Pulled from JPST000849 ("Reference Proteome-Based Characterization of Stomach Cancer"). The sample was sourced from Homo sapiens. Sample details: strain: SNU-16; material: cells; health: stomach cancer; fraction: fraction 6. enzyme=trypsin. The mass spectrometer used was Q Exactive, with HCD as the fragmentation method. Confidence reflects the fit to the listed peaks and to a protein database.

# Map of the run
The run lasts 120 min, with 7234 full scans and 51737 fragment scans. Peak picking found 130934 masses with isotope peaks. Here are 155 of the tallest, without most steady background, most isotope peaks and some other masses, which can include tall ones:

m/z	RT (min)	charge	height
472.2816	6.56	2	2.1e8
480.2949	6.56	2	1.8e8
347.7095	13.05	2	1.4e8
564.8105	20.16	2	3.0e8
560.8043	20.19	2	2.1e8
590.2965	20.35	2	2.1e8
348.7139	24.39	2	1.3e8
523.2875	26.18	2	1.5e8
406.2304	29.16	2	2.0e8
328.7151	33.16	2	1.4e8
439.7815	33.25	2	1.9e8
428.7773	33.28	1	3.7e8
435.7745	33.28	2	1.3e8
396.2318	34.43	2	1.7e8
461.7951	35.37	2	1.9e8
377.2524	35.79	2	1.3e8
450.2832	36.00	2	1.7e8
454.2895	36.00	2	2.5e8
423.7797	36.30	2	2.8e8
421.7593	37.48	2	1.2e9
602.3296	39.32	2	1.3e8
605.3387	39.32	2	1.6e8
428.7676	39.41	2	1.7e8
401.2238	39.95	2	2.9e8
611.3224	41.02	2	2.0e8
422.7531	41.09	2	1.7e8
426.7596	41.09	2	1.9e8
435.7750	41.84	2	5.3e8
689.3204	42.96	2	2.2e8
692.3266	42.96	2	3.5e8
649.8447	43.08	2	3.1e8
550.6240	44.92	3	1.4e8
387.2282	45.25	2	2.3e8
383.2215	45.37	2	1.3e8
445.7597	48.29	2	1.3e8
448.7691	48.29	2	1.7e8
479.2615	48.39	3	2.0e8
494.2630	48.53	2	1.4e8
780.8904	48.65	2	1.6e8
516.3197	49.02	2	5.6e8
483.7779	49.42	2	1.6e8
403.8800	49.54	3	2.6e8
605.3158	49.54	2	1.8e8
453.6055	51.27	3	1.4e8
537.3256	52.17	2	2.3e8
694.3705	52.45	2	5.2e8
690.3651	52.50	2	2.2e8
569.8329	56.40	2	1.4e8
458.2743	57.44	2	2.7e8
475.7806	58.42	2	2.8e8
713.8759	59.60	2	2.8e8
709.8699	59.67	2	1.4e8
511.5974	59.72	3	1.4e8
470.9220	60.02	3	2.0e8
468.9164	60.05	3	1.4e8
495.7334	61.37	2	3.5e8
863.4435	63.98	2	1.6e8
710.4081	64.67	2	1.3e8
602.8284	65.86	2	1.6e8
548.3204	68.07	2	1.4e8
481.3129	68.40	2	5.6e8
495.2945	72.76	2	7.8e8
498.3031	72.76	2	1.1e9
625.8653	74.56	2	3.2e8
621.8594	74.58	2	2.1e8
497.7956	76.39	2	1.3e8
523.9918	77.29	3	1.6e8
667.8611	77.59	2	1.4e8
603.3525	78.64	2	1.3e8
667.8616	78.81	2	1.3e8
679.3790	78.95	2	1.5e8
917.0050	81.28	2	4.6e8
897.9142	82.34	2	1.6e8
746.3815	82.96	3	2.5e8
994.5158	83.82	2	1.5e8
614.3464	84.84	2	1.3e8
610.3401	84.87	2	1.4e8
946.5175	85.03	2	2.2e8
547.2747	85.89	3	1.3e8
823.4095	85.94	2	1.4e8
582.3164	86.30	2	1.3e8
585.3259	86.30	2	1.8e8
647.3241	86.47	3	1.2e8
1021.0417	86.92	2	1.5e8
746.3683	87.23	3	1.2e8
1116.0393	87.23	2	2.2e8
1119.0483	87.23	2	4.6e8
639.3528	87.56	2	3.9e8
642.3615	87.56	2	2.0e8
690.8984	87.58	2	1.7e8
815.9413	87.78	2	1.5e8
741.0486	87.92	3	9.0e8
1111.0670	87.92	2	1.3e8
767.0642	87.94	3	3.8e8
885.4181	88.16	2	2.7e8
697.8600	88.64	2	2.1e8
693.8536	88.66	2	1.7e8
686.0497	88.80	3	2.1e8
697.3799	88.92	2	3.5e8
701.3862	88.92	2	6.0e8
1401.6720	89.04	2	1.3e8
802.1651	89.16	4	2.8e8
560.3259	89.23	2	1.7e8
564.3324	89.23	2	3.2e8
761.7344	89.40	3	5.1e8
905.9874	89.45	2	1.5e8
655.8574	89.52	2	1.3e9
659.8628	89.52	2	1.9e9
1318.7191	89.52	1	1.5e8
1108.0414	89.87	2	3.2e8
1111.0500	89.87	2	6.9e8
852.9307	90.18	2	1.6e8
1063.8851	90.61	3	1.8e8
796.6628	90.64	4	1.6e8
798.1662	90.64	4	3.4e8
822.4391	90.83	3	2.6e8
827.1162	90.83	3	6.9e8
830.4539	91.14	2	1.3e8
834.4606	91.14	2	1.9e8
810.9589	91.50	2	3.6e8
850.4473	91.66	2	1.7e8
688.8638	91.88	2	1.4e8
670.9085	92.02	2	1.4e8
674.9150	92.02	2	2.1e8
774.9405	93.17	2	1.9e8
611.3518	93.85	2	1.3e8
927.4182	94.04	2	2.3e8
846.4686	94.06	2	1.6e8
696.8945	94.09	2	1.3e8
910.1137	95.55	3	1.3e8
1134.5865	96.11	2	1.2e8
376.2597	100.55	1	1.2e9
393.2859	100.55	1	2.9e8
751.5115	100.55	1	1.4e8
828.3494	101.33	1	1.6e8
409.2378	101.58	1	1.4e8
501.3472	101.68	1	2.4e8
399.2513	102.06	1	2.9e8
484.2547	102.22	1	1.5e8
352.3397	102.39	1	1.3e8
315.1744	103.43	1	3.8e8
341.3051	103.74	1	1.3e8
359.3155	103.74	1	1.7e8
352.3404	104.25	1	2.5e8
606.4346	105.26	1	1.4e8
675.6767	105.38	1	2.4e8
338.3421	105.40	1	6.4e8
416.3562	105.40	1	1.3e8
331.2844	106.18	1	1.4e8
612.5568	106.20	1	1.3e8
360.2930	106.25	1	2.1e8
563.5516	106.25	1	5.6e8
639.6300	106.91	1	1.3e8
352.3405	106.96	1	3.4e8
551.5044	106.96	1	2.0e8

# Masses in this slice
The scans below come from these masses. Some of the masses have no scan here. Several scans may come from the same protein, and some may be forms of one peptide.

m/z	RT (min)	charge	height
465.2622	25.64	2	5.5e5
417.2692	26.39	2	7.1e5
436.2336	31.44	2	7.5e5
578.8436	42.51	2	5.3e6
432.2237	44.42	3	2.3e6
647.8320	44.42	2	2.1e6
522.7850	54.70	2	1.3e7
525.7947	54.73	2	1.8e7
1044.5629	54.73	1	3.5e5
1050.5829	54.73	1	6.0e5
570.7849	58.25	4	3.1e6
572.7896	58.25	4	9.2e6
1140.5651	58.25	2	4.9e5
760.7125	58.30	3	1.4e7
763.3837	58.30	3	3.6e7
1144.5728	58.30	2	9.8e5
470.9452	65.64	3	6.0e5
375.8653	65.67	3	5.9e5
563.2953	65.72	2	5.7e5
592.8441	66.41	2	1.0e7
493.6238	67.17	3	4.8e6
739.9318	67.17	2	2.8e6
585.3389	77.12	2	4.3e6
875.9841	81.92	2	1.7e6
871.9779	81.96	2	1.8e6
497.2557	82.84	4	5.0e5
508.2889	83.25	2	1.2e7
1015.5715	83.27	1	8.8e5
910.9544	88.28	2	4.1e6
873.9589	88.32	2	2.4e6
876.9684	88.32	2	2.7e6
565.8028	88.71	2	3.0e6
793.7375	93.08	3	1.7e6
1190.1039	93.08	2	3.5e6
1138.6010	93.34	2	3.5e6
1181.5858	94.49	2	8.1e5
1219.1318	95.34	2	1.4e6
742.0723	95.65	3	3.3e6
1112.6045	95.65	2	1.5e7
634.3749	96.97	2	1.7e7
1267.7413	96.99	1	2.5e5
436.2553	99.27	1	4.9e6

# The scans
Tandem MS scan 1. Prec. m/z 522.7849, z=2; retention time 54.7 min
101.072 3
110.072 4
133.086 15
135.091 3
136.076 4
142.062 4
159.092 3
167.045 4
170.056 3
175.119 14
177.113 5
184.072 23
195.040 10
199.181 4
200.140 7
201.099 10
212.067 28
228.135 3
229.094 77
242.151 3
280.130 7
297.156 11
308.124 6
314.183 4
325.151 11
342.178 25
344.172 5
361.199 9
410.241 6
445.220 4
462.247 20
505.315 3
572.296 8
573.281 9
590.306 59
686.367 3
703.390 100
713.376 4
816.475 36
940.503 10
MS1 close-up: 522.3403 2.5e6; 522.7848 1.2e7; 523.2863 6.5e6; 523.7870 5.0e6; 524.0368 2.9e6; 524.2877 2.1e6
Peak annotations:
101.072  imm. Q
159.092  imm. W
175.119  y1
200.140  int(NI-CO)
201.099  a2
212.067  b2-NH3
228.135  int(NI)
229.094  b2
242.151  int(IQ)
314.183  a3
325.151  b3-NH3
342.178  b3
344.172  y2-NH3
361.199  y2
445.220  y3-NH3
462.247  y3
572.296  y4-H2O
573.281  y4-NH3
590.306  y4
686.367  y5-NH3
703.390  y5
816.475  y6
Likeliest peptide: NNIIQTWR (99%)

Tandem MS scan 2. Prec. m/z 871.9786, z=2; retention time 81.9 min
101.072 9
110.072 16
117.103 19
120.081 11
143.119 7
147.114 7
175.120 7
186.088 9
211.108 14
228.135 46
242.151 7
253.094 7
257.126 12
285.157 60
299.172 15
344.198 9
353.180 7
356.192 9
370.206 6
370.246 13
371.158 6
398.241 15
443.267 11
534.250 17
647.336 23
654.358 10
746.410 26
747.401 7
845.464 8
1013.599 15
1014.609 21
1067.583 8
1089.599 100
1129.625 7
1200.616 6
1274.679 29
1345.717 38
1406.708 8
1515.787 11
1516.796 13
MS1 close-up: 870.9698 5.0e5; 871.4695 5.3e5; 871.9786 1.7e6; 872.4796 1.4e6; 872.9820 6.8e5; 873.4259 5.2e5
Peak annotations:
101.072  imm. Q
120.081  imm. F
147.114  y1
186.088  int(QG)
211.108  b2-NH3
228.135  b2
242.151  int(GIA)
257.126  int(AGQ)
285.157  b3
299.172  int(QGI)
344.198  int(PFV)
370.246  a4
398.241  b4
443.267  int(PFVV)
534.250  y5
647.336  y6
654.358  b7
746.410  y7
1089.599  y10
1274.679  y12
1345.717  y13
Likeliest peptide: VQGIAGQPFVVLNSGEK (99%)

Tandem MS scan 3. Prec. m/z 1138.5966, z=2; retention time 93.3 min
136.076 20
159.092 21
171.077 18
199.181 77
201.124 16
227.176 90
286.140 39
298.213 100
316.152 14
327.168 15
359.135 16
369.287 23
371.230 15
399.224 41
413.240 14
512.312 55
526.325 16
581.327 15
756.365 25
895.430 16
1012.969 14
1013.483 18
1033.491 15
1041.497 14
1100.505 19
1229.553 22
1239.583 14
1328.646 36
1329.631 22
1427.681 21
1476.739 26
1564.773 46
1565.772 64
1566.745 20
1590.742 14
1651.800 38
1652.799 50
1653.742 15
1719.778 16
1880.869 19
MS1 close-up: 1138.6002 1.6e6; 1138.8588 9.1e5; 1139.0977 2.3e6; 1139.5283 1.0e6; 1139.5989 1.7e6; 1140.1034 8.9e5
Peak annotations:
136.076  imm. Y
199.181  a2
201.124  int(IS)
227.176  b2
286.140  int(AVD)
298.213  b3
316.152  int(DIS)
399.224  int(IAVD)
512.312  b5
895.430  y8
1239.583  y12
1564.773  y15
1565.772  y15 isotope
1651.800  y16
1652.799  y16 isotope
Likeliest peptide: LIAVDISPVESTGVSHFATYVA (90%)

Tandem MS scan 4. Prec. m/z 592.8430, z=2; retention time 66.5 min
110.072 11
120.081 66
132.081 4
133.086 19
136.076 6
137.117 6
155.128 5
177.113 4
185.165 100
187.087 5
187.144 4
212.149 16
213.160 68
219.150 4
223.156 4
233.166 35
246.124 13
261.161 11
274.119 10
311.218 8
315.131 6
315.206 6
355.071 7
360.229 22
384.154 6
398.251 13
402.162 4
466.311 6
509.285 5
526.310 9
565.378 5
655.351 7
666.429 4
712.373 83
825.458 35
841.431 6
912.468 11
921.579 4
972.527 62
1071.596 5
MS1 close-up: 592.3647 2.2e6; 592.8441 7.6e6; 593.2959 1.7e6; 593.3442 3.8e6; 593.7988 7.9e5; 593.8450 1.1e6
Peak annotations:
120.081  imm. F
137.117  y1-H2O
155.128  y1
185.165  a2
212.149  y2
213.160  b2
233.166  int(FL-CO)
261.161  int(FL)
311.218  y3
315.131  int(GEQ)
360.229  b3
398.251  y4
402.162  int(GEQS)
509.285  y5-NH3
526.310  y5
655.351  y6
712.373  y7
825.458  y8
972.527  y9
1071.596  y10
Likeliest peptide: LVFLGEQSVGK[+8.0142] (99%)

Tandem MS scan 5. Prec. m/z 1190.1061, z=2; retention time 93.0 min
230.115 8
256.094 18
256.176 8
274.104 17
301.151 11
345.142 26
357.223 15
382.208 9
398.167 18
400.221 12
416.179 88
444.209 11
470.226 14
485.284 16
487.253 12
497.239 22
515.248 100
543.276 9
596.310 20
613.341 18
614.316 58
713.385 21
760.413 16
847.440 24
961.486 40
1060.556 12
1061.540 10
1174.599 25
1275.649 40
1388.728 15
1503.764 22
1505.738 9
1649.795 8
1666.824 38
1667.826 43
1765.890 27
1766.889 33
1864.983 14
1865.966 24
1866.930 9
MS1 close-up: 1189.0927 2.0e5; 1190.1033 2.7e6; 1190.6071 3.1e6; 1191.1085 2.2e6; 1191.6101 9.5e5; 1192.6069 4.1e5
Peak annotations:
230.115  int(QT)
256.094  b3-H2O
256.176  y2
274.104  b3
301.151  int(VNS)
345.142  b4
357.223  y3
398.167  b5-H2O
416.179  b5
444.209  int(DITN)
485.284  y4
487.253  a6
497.239  b6-H2O
515.248  b6
596.310  b7-H2O
613.341  y5
614.316  b7
713.385  b8
760.413  y6
847.440  y7
961.486  y8
1060.556  y9
1174.599  y10
1275.649  y11
1388.728  y12
1503.764  y13
1649.795  y14-NH3
1666.824  y14
1667.826  y14 isotope
1765.890  y15
1766.889  y15 isotope
Likeliest peptide: DSAAAVVVYDITNVNSFQQTTK[+8.0142] (99%)

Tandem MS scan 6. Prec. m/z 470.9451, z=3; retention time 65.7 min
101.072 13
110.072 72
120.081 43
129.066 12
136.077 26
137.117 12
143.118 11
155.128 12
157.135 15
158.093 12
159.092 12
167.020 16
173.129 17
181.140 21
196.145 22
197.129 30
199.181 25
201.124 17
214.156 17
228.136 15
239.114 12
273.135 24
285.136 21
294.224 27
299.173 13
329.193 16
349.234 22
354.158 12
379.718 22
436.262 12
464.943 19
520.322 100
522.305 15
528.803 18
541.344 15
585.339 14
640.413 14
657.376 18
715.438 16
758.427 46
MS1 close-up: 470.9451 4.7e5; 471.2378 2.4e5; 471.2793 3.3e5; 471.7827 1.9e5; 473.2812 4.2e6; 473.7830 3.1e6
Peak annotations:
101.072  a1
110.072  imm. H
181.140  y1
214.156  a2
228.136  int(LN)
239.114  int(TH)
294.224  y2
299.173  int(LNA)
329.193  y5++
379.718  y6++
436.262  y7++
464.943  parent-H2O+++
520.322  y4
522.305  b5-H2O
528.803  y9++
585.339  y10++
657.376  y5
758.427  y6
Likeliest peptide: QLLNAITHPEIR[+6.0201] (99%)

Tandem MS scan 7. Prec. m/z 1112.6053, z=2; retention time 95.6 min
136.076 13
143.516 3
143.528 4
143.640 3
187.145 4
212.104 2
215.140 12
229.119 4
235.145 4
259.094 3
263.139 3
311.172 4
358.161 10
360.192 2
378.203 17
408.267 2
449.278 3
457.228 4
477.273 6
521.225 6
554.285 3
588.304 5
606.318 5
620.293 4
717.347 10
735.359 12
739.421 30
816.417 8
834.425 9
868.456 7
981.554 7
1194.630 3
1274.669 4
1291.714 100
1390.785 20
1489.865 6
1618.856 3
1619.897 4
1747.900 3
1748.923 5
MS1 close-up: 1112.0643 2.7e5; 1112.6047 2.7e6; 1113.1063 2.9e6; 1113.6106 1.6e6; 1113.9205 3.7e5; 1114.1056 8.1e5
Peak annotations:
136.076  imm. Y
187.145  a2
212.104  int(PN)
215.140  b2
229.119  int(VE)
235.145  int(YV-CO)
259.094  int(EE)
263.139  int(YV)
311.172  int(VPN)
358.161  int(VEE)
360.192  b3-H2O
378.203  b3
408.267  y4
449.278  a4
457.228  int(VEEV)
477.273  b4
521.225  int(YVEE)
588.304  b5-H2O
606.318  b5
717.347  b6-H2O
735.359  b6
739.421  y7
816.417  b7-H2O
834.425  b7
868.456  y8
981.554  y9
1291.714  y12
1390.785  y13
1489.865  y14
Likeliest peptide: TLYVEEVVPNVIEPSFGLGR[+6.0201] (99%)

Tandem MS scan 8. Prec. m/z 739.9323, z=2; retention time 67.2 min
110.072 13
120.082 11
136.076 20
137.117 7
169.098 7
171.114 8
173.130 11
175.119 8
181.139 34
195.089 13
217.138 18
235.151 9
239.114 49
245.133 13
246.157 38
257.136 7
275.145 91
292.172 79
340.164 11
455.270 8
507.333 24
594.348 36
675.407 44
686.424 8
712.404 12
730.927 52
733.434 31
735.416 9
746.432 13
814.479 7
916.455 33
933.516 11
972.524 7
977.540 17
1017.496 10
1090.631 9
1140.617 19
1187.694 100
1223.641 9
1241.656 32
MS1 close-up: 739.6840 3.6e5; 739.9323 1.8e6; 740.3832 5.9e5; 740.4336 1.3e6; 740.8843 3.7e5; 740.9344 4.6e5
Peak annotations:
120.082  imm. F
171.114  int(VA)
181.139  y1
235.151  y2-NH3
275.145  b2-NH3
292.172  b2
507.333  y5
594.348  y11++
675.407  y12++
730.927  parent-H2O++
733.434  y7
746.432  b6
972.524  b8
1090.631  y10
1187.694  y11
Likeliest peptide: ER[+6.0201]PPFIPEGVVAR[+6.0201] (99%)

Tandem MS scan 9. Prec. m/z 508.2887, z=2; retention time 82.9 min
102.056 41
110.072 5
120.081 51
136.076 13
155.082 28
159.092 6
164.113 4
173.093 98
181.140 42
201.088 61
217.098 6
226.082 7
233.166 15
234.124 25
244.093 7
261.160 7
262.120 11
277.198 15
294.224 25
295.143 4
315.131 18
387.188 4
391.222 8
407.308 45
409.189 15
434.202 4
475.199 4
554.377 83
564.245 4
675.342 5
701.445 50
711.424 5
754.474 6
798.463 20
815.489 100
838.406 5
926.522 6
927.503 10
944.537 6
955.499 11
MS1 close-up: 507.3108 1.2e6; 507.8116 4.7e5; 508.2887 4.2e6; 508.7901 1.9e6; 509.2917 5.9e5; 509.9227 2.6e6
Peak annotations:
102.056  imm. E
120.081  imm. F
164.113  y1-NH3
173.093  a2
181.140  y1
201.088  b2
226.082  int(EN-H2O)
233.166  int(FI-CO)
234.124  int(NF-CO)
244.093  int(EN)
261.160  int(FI)
262.120  int(NF)
277.198  y2-NH3
294.224  y2
295.143  int(FF)
315.131  b3
407.308  y3
409.189  int(NFF)
554.377  y4
701.445  y5
798.463  y6-NH3
815.489  y6
926.522  y7-H2O
927.503  y7-NH3
944.537  y7
Likeliest peptide: AENFFILR[+6.0201] (99%)

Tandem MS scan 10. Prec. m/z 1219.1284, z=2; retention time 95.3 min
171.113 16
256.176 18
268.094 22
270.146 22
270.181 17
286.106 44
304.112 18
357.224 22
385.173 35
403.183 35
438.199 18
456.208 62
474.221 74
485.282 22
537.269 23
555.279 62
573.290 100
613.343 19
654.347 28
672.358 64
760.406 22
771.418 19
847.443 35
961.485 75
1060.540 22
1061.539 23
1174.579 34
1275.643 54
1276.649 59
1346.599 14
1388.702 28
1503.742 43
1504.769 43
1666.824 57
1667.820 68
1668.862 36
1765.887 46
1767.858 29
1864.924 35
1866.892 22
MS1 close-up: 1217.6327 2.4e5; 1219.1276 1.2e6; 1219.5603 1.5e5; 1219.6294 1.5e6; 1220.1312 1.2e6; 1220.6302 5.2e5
Peak annotations:
171.113  int(VA)
256.176  y2
270.181  int(VAV)
286.106  b3-H2O
304.112  b3
357.224  y3
385.173  b4-H2O
403.183  b4
456.208  b5-H2O
474.221  b5
485.282  y4
555.279  b6-H2O
573.290  b6
613.343  y5
654.347  b7-H2O
672.358  b7
760.406  y6
771.418  b8
847.443  y7
961.485  y8
1060.540  y9
1061.539  y9 isotope
1174.579  y10
1275.643  y11
1276.649  y11 isotope
1388.702  y12
1503.742  y13
1666.824  y14
1667.820  y14 isotope
1765.887  y15
1864.924  y16
Likeliest peptide: DSTVAVVVYDITNVNSFQQTTK[+8.0142] (99%)

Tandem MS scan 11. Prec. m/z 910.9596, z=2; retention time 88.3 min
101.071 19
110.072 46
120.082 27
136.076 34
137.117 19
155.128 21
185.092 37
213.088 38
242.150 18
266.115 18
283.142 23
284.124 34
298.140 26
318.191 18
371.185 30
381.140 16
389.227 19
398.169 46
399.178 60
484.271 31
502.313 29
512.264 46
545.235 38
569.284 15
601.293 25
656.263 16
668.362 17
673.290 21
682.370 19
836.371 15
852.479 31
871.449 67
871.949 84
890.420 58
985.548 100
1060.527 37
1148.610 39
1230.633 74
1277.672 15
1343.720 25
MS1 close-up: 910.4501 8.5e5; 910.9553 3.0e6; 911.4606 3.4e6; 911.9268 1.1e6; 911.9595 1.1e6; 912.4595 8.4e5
Peak annotations:
101.071  imm. Q
120.082  imm. F
136.076  imm. Y
137.117  y1-H2O
155.128  y1
185.092  a2
213.088  b2
266.115  b3-H2O
283.142  int(PAN)
284.124  b3
298.140  int(PAE)
318.191  y2
381.140  b4-NH3
389.227  y3
398.169  b4
484.271  y9-H2O++
502.313  y4
545.235  b5
656.263  b6-NH3
673.290  b6
985.548  y9
1148.610  y10
Likeliest peptide: DPANFQYPAESVLAYK[+8.0142] (90%)

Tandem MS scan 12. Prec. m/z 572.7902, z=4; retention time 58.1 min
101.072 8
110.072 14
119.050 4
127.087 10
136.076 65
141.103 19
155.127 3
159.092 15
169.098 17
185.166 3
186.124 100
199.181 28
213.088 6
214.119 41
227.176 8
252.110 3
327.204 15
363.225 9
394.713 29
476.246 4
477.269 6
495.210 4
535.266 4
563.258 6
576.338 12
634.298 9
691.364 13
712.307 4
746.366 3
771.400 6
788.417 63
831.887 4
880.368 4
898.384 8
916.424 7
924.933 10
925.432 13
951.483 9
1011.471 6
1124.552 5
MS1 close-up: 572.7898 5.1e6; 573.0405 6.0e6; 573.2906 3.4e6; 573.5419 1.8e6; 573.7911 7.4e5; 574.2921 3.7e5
Peak annotations:
101.072  imm. Q
110.072  imm. H
136.076  imm. Y
155.127  y1
159.092  imm. W
186.124  a2
199.181  int(II-CO)
213.088  int(PD)
214.119  b2
227.176  int(II)
252.110  int(NH)
327.204  b3
363.225  y3
394.713  y7++
476.246  y8++
477.269  y4
495.210  int(WGNH)
563.258  int(PDVNH)
576.338  y5
634.298  int(PDVNHA)
691.364  y6
746.366  y13++
788.417  y7
831.887  y15++
916.424  y16-NH3++
924.933  y16++
925.432  y16++ isotope
951.483  y8
Likeliest peptide: NVIIWGNHSSTQYPDVNHAK[+8.0142] (99%)

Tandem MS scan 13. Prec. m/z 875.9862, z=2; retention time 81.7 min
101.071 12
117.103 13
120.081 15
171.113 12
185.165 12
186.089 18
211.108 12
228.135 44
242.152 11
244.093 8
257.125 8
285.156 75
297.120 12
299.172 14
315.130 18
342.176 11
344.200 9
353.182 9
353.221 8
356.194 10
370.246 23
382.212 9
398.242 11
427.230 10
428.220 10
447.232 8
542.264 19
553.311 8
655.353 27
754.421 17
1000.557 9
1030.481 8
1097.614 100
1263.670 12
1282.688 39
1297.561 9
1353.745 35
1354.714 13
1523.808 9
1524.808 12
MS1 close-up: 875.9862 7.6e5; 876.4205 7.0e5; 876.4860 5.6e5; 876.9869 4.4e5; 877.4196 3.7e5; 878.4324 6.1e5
Relative to scan 2, the neutral mass is about 8.02 Da heavier. The peaks in common include scan 2's b2, b3 and b4. Moved by the same mass: scan 2's y5 to 542.264, y6 to 655.353, y7 to 754.421, y10 to 1097.614, y12 to 1282.688.
Peak annotations:
101.071  imm. Q
120.081  imm. F
171.113  int(GI)
186.089  int(QG)
211.108  b2-NH3
228.135  b2
242.152  int(GIA)
257.125  int(AGQ)
285.156  b3
299.172  int(QGI)
344.200  int(PFV)
370.246  a4
398.242  b4
428.220  y4
542.264  y5
655.353  y6
754.421  y7
1000.557  y9
1097.614  y10
1282.688  y12
1353.745  y13
Likeliest peptide: VQGIAGQPFVVLNSGEK[+8.0142] (99%)

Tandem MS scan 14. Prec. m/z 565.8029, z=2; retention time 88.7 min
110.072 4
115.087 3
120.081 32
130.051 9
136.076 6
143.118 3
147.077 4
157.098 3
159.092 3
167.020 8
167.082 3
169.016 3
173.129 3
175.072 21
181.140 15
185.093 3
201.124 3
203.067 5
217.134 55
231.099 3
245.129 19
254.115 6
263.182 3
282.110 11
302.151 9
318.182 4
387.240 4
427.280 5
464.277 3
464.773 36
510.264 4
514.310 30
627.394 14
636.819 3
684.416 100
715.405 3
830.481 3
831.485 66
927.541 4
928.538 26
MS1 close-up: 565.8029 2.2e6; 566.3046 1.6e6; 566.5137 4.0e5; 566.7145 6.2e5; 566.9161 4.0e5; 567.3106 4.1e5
Peak annotations:
120.081  imm. F
157.098  int(SP-CO)
167.082  int(SP-H2O)
173.129  int(LS-CO)
175.072  a2
181.140  y1
185.093  int(SP)
201.124  int(LS)
203.067  b2
217.134  int(PF-CO)
245.129  int(PF)
263.182  y2-NH3
282.110  b3-H2O
302.151  int(PFG)
318.182  int(FGL)
427.280  y3
464.773  y8++
514.310  y4
627.394  y5
684.416  y6
831.485  y7
928.538  y8
Likeliest peptide: DSPFGLSFVR[+6.0201] (99%)

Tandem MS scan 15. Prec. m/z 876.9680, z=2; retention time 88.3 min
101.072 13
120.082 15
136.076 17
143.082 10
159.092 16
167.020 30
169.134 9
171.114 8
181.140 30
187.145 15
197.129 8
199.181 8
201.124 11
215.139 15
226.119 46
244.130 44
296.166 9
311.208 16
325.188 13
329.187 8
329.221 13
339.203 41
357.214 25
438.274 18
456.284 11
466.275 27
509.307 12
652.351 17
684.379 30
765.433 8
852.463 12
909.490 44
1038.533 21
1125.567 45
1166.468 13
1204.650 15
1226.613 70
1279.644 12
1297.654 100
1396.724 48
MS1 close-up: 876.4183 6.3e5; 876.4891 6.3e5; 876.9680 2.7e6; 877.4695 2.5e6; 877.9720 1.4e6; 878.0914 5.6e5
Peak annotations:
143.082  b2
159.092  imm. W
171.114  int(VA)
181.140  y1
187.145  int(TI-CO)
197.129  int(TI-H2O)
201.124  int(SL)
215.139  int(TI)
226.119  b3-H2O
244.130  b3
296.166  y2
329.221  a4
339.203  b4-H2O
357.214  b4
438.274  b5-H2O
456.284  b5
466.275  y4
509.307  b6-H2O
652.351  y5
765.433  y6
852.463  y7
909.490  y8
1038.533  y9
1125.567  y10
1226.613  y11
1279.644  y12-H2O
1297.654  y12
1396.724  y13
Likeliest peptide: AATIVATSEGSLWGLDR[+6.0201] (99%)

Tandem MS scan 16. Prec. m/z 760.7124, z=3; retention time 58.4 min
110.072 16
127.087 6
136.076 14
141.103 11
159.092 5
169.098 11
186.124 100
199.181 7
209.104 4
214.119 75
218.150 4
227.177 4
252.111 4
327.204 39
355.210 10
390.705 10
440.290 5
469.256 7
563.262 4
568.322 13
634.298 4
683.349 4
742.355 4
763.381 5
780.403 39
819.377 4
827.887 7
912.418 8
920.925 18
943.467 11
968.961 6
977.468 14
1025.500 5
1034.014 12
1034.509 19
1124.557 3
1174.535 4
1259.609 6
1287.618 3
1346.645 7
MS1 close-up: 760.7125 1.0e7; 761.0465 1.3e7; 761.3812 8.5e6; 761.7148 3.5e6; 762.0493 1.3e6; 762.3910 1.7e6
Compared with scan 12, this peptide measures about 8.02 Da lighter. The peaks in common include that scan's b2 and b3. Moved by the same mass: scan 12's y3 to 355.210, y4 to 469.256, y5 to 568.322, y6 to 683.349, y7 to 780.403.
Peak annotations:
110.072  imm. H
136.076  imm. Y
159.092  imm. W
186.124  a2
199.181  int(II-CO)
209.104  int(HA)
214.119  b2
218.150  y2
227.177  int(II)
252.111  int(NH)
327.204  b3
355.210  y3
390.705  y7++
440.290  b4
469.256  y4
563.262  int(PDVNH)
568.322  y5
634.298  int(PDVNHA)
683.349  y6
742.355  y13++
763.381  y7-NH3
780.403  y7
819.377  y15-NH3++
827.887  y15++
912.418  y16-NH3++
920.925  y16++
943.467  y8
968.961  y17-NH3++
977.468  y17++
1025.500  y18-NH3++
1034.014  y18++
1034.509  y18++ isotope
1259.609  y11
1346.645  y12
Likeliest peptide: NVIIWGNHSSTQYPDVNHAK (99%)

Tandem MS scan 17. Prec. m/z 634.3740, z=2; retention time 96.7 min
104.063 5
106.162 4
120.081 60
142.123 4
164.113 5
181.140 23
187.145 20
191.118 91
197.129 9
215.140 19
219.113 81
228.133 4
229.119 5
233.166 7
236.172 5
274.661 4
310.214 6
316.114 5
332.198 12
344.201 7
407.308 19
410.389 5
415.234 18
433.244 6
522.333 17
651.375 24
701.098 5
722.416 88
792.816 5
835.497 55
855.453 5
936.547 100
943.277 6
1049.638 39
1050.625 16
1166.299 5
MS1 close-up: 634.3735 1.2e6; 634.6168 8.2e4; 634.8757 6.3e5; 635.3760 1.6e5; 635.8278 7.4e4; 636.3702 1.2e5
Peak annotations:
120.081  imm. F
164.113  y1-NH3
181.140  y1
187.145  int(LT-CO)
191.118  a2
197.129  int(LT-H2O)
215.140  int(LT)
219.113  b2
229.119  int(DI)
316.114  int(AED)
332.198  b3
407.308  y3
415.234  b4-H2O
433.244  b4
522.333  y4
651.375  y5
722.416  y6
835.497  y7
936.547  y8
1049.638  y9
Likeliest peptide: AFLTLAEDILR[+6.0201] (99%)

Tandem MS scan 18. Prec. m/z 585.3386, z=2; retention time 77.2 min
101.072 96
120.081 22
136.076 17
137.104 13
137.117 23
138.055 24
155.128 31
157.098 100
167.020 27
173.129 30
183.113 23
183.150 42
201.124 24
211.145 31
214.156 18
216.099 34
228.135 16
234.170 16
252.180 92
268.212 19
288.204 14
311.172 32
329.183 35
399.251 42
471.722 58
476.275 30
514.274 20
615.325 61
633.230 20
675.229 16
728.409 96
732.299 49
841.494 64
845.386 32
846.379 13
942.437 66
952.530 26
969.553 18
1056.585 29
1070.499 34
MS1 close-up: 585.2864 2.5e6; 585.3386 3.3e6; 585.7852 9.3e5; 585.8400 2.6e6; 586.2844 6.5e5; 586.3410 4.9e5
Peak annotations:
101.072  imm. Q
120.081  imm. F
137.117  y1-H2O
155.128  y1
173.129  a2
183.113  b2-H2O
201.124  b2
216.099  int(SQ)
234.170  y2-H2O
252.180  y2
311.172  b3-H2O
329.183  b3
399.251  y3
476.275  y8-H2O++
514.274  y4
615.325  y5
728.409  y6
841.494  y7
952.530  y8-NH3
969.553  y8
1056.585  y9
Likeliest peptide: LSQILTDFPK[+8.0142] (99%)

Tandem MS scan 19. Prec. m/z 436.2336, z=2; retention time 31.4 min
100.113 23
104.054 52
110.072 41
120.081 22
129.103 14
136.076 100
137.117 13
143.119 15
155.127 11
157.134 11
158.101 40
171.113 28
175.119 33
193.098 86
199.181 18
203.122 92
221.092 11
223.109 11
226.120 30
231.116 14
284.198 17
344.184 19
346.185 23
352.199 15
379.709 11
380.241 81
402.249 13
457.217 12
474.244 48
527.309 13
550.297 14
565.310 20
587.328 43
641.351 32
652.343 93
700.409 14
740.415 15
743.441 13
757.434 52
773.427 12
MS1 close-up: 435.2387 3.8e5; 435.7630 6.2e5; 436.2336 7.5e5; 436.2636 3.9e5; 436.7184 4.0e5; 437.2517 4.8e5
Peak annotations:
104.054  imm. M
120.081  imm. F
137.117  y1-H2O
155.127  y1
203.122  a2
231.116  b2
380.241  y3
527.309  y4
641.351  y5
740.415  y6
Likeliest peptide: MVNFPQK[+8.0142] (99%)

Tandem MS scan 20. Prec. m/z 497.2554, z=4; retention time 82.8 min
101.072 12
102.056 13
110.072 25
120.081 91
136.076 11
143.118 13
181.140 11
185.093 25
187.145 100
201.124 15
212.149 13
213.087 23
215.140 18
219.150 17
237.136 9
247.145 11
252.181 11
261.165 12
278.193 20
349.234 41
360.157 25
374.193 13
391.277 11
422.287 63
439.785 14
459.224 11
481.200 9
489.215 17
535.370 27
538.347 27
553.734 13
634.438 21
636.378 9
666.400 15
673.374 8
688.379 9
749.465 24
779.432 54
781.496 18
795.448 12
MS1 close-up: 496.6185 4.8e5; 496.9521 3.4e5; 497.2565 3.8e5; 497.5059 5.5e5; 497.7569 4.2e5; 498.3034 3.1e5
Peak annotations:
101.072  imm. Q
102.056  imm. E
110.072  imm. H
120.081  imm. F
136.076  imm. Y
181.140  y1
237.136  b2
261.165  y2-NH3
278.193  y2
374.193  b3
391.277  y3
489.215  b8++
538.347  y4
553.734  b9++
666.400  y5
Likeliest peptide: VHHPDYNNELTQFLPR[+6.0201] (99%)

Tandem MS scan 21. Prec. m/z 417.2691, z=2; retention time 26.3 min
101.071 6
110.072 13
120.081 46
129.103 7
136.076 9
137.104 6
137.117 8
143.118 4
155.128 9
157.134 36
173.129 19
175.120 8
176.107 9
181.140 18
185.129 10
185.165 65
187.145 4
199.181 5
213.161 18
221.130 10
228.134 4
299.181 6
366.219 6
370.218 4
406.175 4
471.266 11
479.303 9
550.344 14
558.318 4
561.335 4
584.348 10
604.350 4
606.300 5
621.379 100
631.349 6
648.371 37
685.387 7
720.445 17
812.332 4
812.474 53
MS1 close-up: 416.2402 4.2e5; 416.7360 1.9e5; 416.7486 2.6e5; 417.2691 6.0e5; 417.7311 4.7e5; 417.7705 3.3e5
Peak annotations:
157.134  int(AL-CO)
181.140  y1
185.129  int(AL)
185.165  a2
213.161  b2
228.134  int(LN)
366.219  y3
479.303  y4
550.344  y5
604.350  y6-NH3
621.379  y6
720.445  y7
Likeliest peptide: IVAALNAR[+6.0201] (99%)

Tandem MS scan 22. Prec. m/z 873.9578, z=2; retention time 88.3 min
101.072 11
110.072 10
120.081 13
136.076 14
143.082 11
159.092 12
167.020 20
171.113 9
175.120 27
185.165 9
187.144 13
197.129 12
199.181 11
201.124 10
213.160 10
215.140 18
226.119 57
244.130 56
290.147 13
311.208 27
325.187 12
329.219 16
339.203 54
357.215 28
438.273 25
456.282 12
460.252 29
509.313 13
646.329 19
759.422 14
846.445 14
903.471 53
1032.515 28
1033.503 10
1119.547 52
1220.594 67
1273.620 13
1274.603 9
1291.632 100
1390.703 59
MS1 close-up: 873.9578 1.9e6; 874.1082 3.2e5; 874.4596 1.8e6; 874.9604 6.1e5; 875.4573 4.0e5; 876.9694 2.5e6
Relative to scan 15, this peptide measures about 6.02 Da lighter. Shared peaks include scan 15's b2, b3, b4 and b5. Shifted by that mass: that scan's y1 to 175.120, y2 to 290.147, y4 to 460.252, y5 to 646.329, y6 to 759.422.
Peak annotations:
143.082  b2
159.092  imm. W
171.113  int(VA)
175.120  y1
185.165  int(IV-CO)
187.144  int(TI-CO)
197.129  int(TI-H2O)
201.124  int(SL)
213.160  int(IV)
215.140  int(TI)
226.119  b3-H2O
244.130  b3
290.147  y2
329.219  a4
339.203  b4-H2O
357.215  b4
438.273  b5-H2O
456.282  b5
460.252  y4
509.313  b6-H2O
646.329  y5
759.422  y6
846.445  y7
903.471  y8
1032.515  y9
1119.547  y10
1220.594  y11
1273.620  y12-H2O
1274.603  y12-NH3
1291.632  y12
1390.703  y13
Likeliest peptide: AATIVATSEGSLWGLDR (99%)

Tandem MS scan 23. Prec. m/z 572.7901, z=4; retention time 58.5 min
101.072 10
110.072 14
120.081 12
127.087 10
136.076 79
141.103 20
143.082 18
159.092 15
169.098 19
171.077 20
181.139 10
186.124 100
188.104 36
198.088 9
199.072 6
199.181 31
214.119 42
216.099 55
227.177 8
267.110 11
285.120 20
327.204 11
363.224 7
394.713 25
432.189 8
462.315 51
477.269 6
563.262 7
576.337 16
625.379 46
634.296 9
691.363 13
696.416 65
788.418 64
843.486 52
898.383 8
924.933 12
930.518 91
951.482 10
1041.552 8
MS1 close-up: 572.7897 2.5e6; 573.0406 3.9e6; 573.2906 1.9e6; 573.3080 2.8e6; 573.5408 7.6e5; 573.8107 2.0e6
The same precursor as scan 12 and at about the same time. Recurring here: that scan's y3, y4, y5, y6, y7, y7++, y8 and y16++.
Peak annotations:
101.072  imm. Q
110.072  imm. H
136.076  imm. Y
159.092  imm. W
186.124  a2
214.119  b2
327.204  b3
363.224  y3
394.713  y7++
477.269  y4
563.262  int(PDVNH)
576.337  y5
634.296  int(PDVNHA)
691.363  y6
788.418  y7
924.933  y16++
951.482  y8
Likeliest peptide: NVIIWGNHSSTQYPDVNHAK[+8.0142] (90%)

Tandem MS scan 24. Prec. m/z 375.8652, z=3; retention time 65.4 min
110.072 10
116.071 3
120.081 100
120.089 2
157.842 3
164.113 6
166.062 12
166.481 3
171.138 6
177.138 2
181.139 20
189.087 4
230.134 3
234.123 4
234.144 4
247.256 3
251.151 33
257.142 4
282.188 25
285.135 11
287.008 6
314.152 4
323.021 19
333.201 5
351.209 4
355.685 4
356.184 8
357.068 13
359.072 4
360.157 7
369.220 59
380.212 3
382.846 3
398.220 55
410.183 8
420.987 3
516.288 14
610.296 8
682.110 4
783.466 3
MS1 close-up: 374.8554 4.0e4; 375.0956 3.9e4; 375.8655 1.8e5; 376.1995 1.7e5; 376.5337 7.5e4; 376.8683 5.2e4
Peak annotations:
110.072  imm. H
120.081  imm. F
164.113  y1-NH3
181.139  y1
189.087  int(ST)
251.151  b2
257.142  int(HF-CO)
282.188  y2
285.135  int(HF)
351.209  y3-H2O
355.685  y6-H2O++
360.157  int(FPD)
369.220  y3
380.212  b3-H2O
398.220  b3
516.288  y4
610.296  b5
Likeliest peptide: IHFPDFSTR[+6.0201] (99%)

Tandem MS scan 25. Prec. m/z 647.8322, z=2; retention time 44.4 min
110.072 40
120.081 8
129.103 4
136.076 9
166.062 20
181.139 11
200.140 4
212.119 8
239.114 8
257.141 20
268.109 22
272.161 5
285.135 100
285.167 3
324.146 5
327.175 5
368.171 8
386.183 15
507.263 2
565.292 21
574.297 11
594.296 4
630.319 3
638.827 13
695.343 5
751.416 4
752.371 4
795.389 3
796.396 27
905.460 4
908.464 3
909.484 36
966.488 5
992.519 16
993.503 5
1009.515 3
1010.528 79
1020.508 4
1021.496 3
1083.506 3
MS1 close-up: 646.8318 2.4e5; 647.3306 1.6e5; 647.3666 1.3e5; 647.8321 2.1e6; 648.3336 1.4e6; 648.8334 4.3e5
Peak annotations:
110.072  imm. H
120.081  imm. F
136.076  imm. Y
181.139  y1
239.114  int(HT)
257.141  a2
285.135  b2
327.175  y2-NH3
368.171  b3-H2O
386.183  b3
507.263  y3
565.292  y9-H2O++
574.297  y9++
594.296  y4
638.827  parent-H2O++
695.343  y5
796.396  y6
909.484  y7
992.519  y8-H2O
993.503  y8-NH3
1010.528  y8
Likeliest peptide: FHTITTSYYR[+6.0201] (99%)

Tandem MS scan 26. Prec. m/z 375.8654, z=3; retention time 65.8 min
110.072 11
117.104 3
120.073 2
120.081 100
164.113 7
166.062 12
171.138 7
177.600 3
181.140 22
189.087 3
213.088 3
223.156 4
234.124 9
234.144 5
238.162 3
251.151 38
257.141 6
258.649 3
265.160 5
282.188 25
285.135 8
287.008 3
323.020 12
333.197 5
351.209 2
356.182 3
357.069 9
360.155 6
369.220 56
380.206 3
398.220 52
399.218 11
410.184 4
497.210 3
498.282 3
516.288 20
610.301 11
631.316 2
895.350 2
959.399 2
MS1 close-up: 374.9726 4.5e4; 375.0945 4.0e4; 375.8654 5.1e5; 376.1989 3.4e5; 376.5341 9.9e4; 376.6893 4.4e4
The same precursor as scan 24 and at about the same time. Recurring here: that scan's b2, b3, b5, y1, y2, y3 and y4.
Peak annotations:
110.072  imm. H
120.081  imm. F
164.113  y1-NH3
181.140  y1
189.087  int(ST)
213.088  int(PD)
223.156  a2
251.151  b2
257.141  int(HF-CO)
258.649  y4++
265.160  y2-NH3
282.188  y2
285.135  int(HF)
351.209  y3-H2O
360.155  int(FPD)
369.220  y3
380.206  b3-H2O
398.220  b3
498.282  y4-H2O
516.288  y4
610.301  b5
631.316  y5
Likeliest peptide: IHFPDFSTR[+6.0201] (99%)

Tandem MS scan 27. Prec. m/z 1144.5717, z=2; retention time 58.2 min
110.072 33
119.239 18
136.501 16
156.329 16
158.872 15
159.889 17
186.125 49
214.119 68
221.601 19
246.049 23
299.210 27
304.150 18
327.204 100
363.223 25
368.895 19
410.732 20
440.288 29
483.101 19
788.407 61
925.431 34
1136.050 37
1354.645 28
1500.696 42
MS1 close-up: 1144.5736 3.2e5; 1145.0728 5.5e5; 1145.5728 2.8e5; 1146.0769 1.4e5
The same neutral mass as scan 23, in a different charge state and at about the same time. Recurring here: scan 23's b2, b3, y3 and y7.
Peak annotations:
110.072  imm. H
186.125  a2
214.119  b2
299.210  a3
327.204  b3
363.223  y3
440.288  b4
788.407  y7
1136.050  parent-NH3++
1354.645  y12
Likeliest peptide: NVIIWGNHSSTQYPDVNHAK[+8.0142] (90%)

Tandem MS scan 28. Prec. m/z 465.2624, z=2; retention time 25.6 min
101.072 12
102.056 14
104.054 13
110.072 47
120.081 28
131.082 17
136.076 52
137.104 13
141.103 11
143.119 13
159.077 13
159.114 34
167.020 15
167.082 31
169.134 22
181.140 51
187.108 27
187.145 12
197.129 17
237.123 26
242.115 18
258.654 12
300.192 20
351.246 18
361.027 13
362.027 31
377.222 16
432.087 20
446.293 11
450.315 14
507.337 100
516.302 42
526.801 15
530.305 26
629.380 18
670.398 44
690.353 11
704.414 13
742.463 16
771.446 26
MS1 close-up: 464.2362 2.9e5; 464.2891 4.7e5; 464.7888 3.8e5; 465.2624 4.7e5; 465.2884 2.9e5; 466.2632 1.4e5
Peak annotations:
131.082  a2
136.076  imm. Y
159.077  b2
181.140  y1
242.115  b3-H2O
351.246  y3
377.222  y7-H2O++
450.315  y4
507.337  y5
670.398  y6
771.446  y7
Likeliest peptide: ASTYGVAVR[+6.0201] (99%)

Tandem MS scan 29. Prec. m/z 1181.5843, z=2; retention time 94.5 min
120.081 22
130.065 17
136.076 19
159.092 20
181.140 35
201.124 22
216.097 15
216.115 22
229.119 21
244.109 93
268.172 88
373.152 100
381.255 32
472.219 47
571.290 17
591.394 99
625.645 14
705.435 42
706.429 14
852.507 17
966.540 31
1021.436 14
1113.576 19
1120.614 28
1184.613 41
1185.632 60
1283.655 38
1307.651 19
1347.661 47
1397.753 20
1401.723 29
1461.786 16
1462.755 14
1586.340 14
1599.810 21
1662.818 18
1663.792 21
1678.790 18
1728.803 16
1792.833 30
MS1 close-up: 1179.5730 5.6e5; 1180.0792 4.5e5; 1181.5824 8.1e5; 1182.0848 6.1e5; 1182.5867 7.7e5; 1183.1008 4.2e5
Peak annotations:
120.081  imm. F
136.076  imm. Y
159.092  imm. W
181.140  y1
201.124  int(IS)
216.115  a2
229.119  int(EV)
244.109  b2
268.172  y2
373.152  b3
381.255  y3
472.219  b4
571.290  b5
591.394  y5
705.435  y6
852.507  y7
966.540  y8
1113.576  y9
1120.614  y10-CH4SO
1184.613  y10
1347.661  y11
1662.818  y14
Likeliest peptide: GWEVVESDLYAM[+15.9949]NFNPIISR[+6.0201] (99%)

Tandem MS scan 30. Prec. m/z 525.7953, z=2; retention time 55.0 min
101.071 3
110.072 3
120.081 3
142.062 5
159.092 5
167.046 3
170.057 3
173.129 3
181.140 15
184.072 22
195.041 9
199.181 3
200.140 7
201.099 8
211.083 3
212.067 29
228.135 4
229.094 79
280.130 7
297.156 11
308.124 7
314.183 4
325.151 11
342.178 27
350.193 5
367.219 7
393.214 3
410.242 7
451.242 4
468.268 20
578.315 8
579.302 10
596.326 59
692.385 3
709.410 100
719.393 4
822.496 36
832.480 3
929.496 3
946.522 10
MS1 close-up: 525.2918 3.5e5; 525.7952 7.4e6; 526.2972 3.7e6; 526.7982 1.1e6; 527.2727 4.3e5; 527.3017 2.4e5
Against scan 1, the neutral mass is about 6.02 Da heavier. The peaks in common include scan 1's b2 and b3. Shifted by that mass: that scan's y1 to 181.140, y2 to 367.219, y3 to 468.268, y4 to 596.326, y5 to 709.410.
Peak annotations:
101.071  imm. Q
159.092  imm. W
181.140  y1
200.140  int(NI-CO)
201.099  a2
211.083  b2-H2O
212.067  b2-NH3
228.135  int(NI)
229.094  b2
314.183  a3
325.151  b3-NH3
342.178  b3
350.193  y2-NH3
367.219  y2
451.242  y3-NH3
468.268  y3
578.315  y4-H2O
579.302  y4-NH3
596.326  y4
692.385  y5-NH3
709.410  y5
822.496  y6
Likeliest peptide: NNIIQTWR[+6.0201] (99%)

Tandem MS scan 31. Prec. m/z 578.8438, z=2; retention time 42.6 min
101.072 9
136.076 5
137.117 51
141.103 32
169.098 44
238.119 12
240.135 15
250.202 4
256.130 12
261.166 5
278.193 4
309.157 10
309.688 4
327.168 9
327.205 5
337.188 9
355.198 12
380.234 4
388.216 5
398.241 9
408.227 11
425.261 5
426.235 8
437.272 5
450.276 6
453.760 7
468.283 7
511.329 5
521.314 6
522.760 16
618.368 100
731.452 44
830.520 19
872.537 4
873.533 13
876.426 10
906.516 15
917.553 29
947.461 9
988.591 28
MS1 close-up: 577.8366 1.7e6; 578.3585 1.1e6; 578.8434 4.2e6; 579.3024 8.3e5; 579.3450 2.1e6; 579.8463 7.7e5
Peak annotations:
141.103  a2
169.098  b2
238.119  int(PAS-H2O)
240.135  b3
256.130  int(PAS)
261.166  y2-NH3
278.193  y2
309.157  b4-H2O
309.688  y6++
327.168  b4
355.198  int(PASV)
398.241  a5
408.227  b5-H2O
426.235  b5
450.276  y4
468.283  int(PASVL)
521.314  y5
618.368  y6
731.452  y7
830.520  y8
917.553  y9
988.591  y10
Likeliest peptide: APASVLPAATPR[+6.0201] (99%)

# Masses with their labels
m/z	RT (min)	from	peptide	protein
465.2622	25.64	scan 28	ASTYGVAVR[+6.0201]	CGN
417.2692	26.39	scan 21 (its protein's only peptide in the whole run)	IVAALNAR[+6.0201]	WDR46 (rests on one peptide)
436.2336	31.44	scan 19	MVNFPQK[+8.0142]	YIPF3
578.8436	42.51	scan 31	APASVLPAATPR[+6.0201]	PRKAR2A
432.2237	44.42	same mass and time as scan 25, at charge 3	FHTITTSYYR[+6.0201]	RAB10
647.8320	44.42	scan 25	FHTITTSYYR[+6.0201]	RAB10
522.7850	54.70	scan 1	NNIIQTWR	GARS1
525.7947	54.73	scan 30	NNIIQTWR[+6.0201]	GARS1
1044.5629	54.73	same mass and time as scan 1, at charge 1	NNIIQTWR	GARS1
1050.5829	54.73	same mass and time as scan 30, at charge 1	NNIIQTWR[+6.0201]	GARS1
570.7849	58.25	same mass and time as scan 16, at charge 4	NVIIWGNHSSTQYPDVNHAK	MDH1
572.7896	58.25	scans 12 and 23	NVIIWGNHSSTQYPDVNHAK[+8.0142]	MDH1
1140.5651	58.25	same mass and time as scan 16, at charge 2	NVIIWGNHSSTQYPDVNHAK	MDH1
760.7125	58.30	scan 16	NVIIWGNHSSTQYPDVNHAK	MDH1
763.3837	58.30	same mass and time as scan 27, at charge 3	NVIIWGNHSSTQYPDVNHAK[+8.0142]	MDH1
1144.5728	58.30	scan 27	NVIIWGNHSSTQYPDVNHAK[+8.0142]	MDH1
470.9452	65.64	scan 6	QLLNAITHPEIR[+6.0201]	DCAKD
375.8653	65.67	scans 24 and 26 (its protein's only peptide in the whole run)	IHFPDFSTR[+6.0201]	EED (rests on one peptide)
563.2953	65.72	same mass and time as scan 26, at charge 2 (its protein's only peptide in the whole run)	IHFPDFSTR[+6.0201]	EED (rests on one peptide)
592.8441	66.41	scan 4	LVFLGEQSVGK[+8.0142]	RAB6A (or a close relative)
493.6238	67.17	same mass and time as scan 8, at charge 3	ER[+6.0201]PPFIPEGVVAR[+6.0201]	GTPBP4
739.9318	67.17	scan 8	ER[+6.0201]PPFIPEGVVAR[+6.0201]	GTPBP4
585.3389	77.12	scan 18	LSQILTDFPK[+8.0142]	GTPBP4
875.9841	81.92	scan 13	VQGIAGQPFVVLNSGEK[+8.0142]	CGN
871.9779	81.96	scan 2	VQGIAGQPFVVLNSGEK	CGN
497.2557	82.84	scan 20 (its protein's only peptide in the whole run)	VHHPDYNNELTQFLPR[+6.0201]	PDZD11 (rests on one peptide)
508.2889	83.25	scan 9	AENFFILR[+6.0201]	ARPC4
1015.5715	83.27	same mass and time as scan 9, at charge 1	AENFFILR[+6.0201]	ARPC4
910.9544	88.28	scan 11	DPANFQYPAESVLAYK[+8.0142]	NQO1
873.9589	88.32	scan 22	AATIVATSEGSLWGLDR	PRKAR2A
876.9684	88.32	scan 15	AATIVATSEGSLWGLDR[+6.0201]	PRKAR2A
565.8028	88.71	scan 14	DSPFGLSFVR[+6.0201]	XRCC1
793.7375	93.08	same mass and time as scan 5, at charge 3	DSAAAVVVYDITNVNSFQQTTK[+8.0142]	a variant or close relative of RAB6A
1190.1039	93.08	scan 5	DSAAAVVVYDITNVNSFQQTTK[+8.0142]	a variant or close relative of RAB6A
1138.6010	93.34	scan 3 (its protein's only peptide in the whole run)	LIAVDISPVESTGVSHFATYVA	ABHD11 (rests on one peptide)
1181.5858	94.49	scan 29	GWEVVESDLYAM[+15.9949]NFNPIISR[+6.0201]	NQO1
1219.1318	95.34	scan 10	DSTVAVVVYDITNVNSFQQTTK[+8.0142]	RAB6A
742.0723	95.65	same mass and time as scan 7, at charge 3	TLYVEEVVPNVIEPSFGLGR[+6.0201]	GARS1
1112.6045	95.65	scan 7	TLYVEEVVPNVIEPSFGLGR[+6.0201]	GARS1
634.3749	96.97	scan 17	AFLTLAEDILR[+6.0201]	RAB10
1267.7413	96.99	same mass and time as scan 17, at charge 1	AFLTLAEDILR[+6.0201]	RAB10
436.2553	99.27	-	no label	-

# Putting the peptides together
- Scans 1, 7 and 30: 2 peptides of Glycine--tRNA ligase (GARS1, P41250). These scans cover residues 159-166 and 564-583 of its 739 residues.
- Scans 2, 13 and 28: 2 peptides of Cingulin (CGN, Q9P2M7). These scans cover residues 48-73 of its 1203 residues.
- Scans 4, 5 and 10: 3 peptides of Ras-related protein Rab-6A (RAB6A, P20340) or of its close relatives.
- Scans 8 and 18: 2 peptides of GTP-binding protein 4 (GTPBP4, Q9BZE4). These scans cover residues 62-71 and 372-384 of its 634 residues.
- Scans 11 and 29: 2 peptides of NAD(P)H dehydrogenase [quinone] 1 (NQO1, P15559). These scans cover residues 34-53 and 62-77 of its 274 residues.
- Scans 15, 22 and 31: 2 peptides of cAMP-dependent protein kinase type II-alpha regulatory subunit (PRKAR2A, P13861). These scans cover residues 45-56 and 218-234 of its 404 residues.
- Scans 17 and 25: 2 peptides of Ras-related protein Rab-10 (RAB10, P61026). These scans cover residues 71-80 and 162-172 of its 200 residues.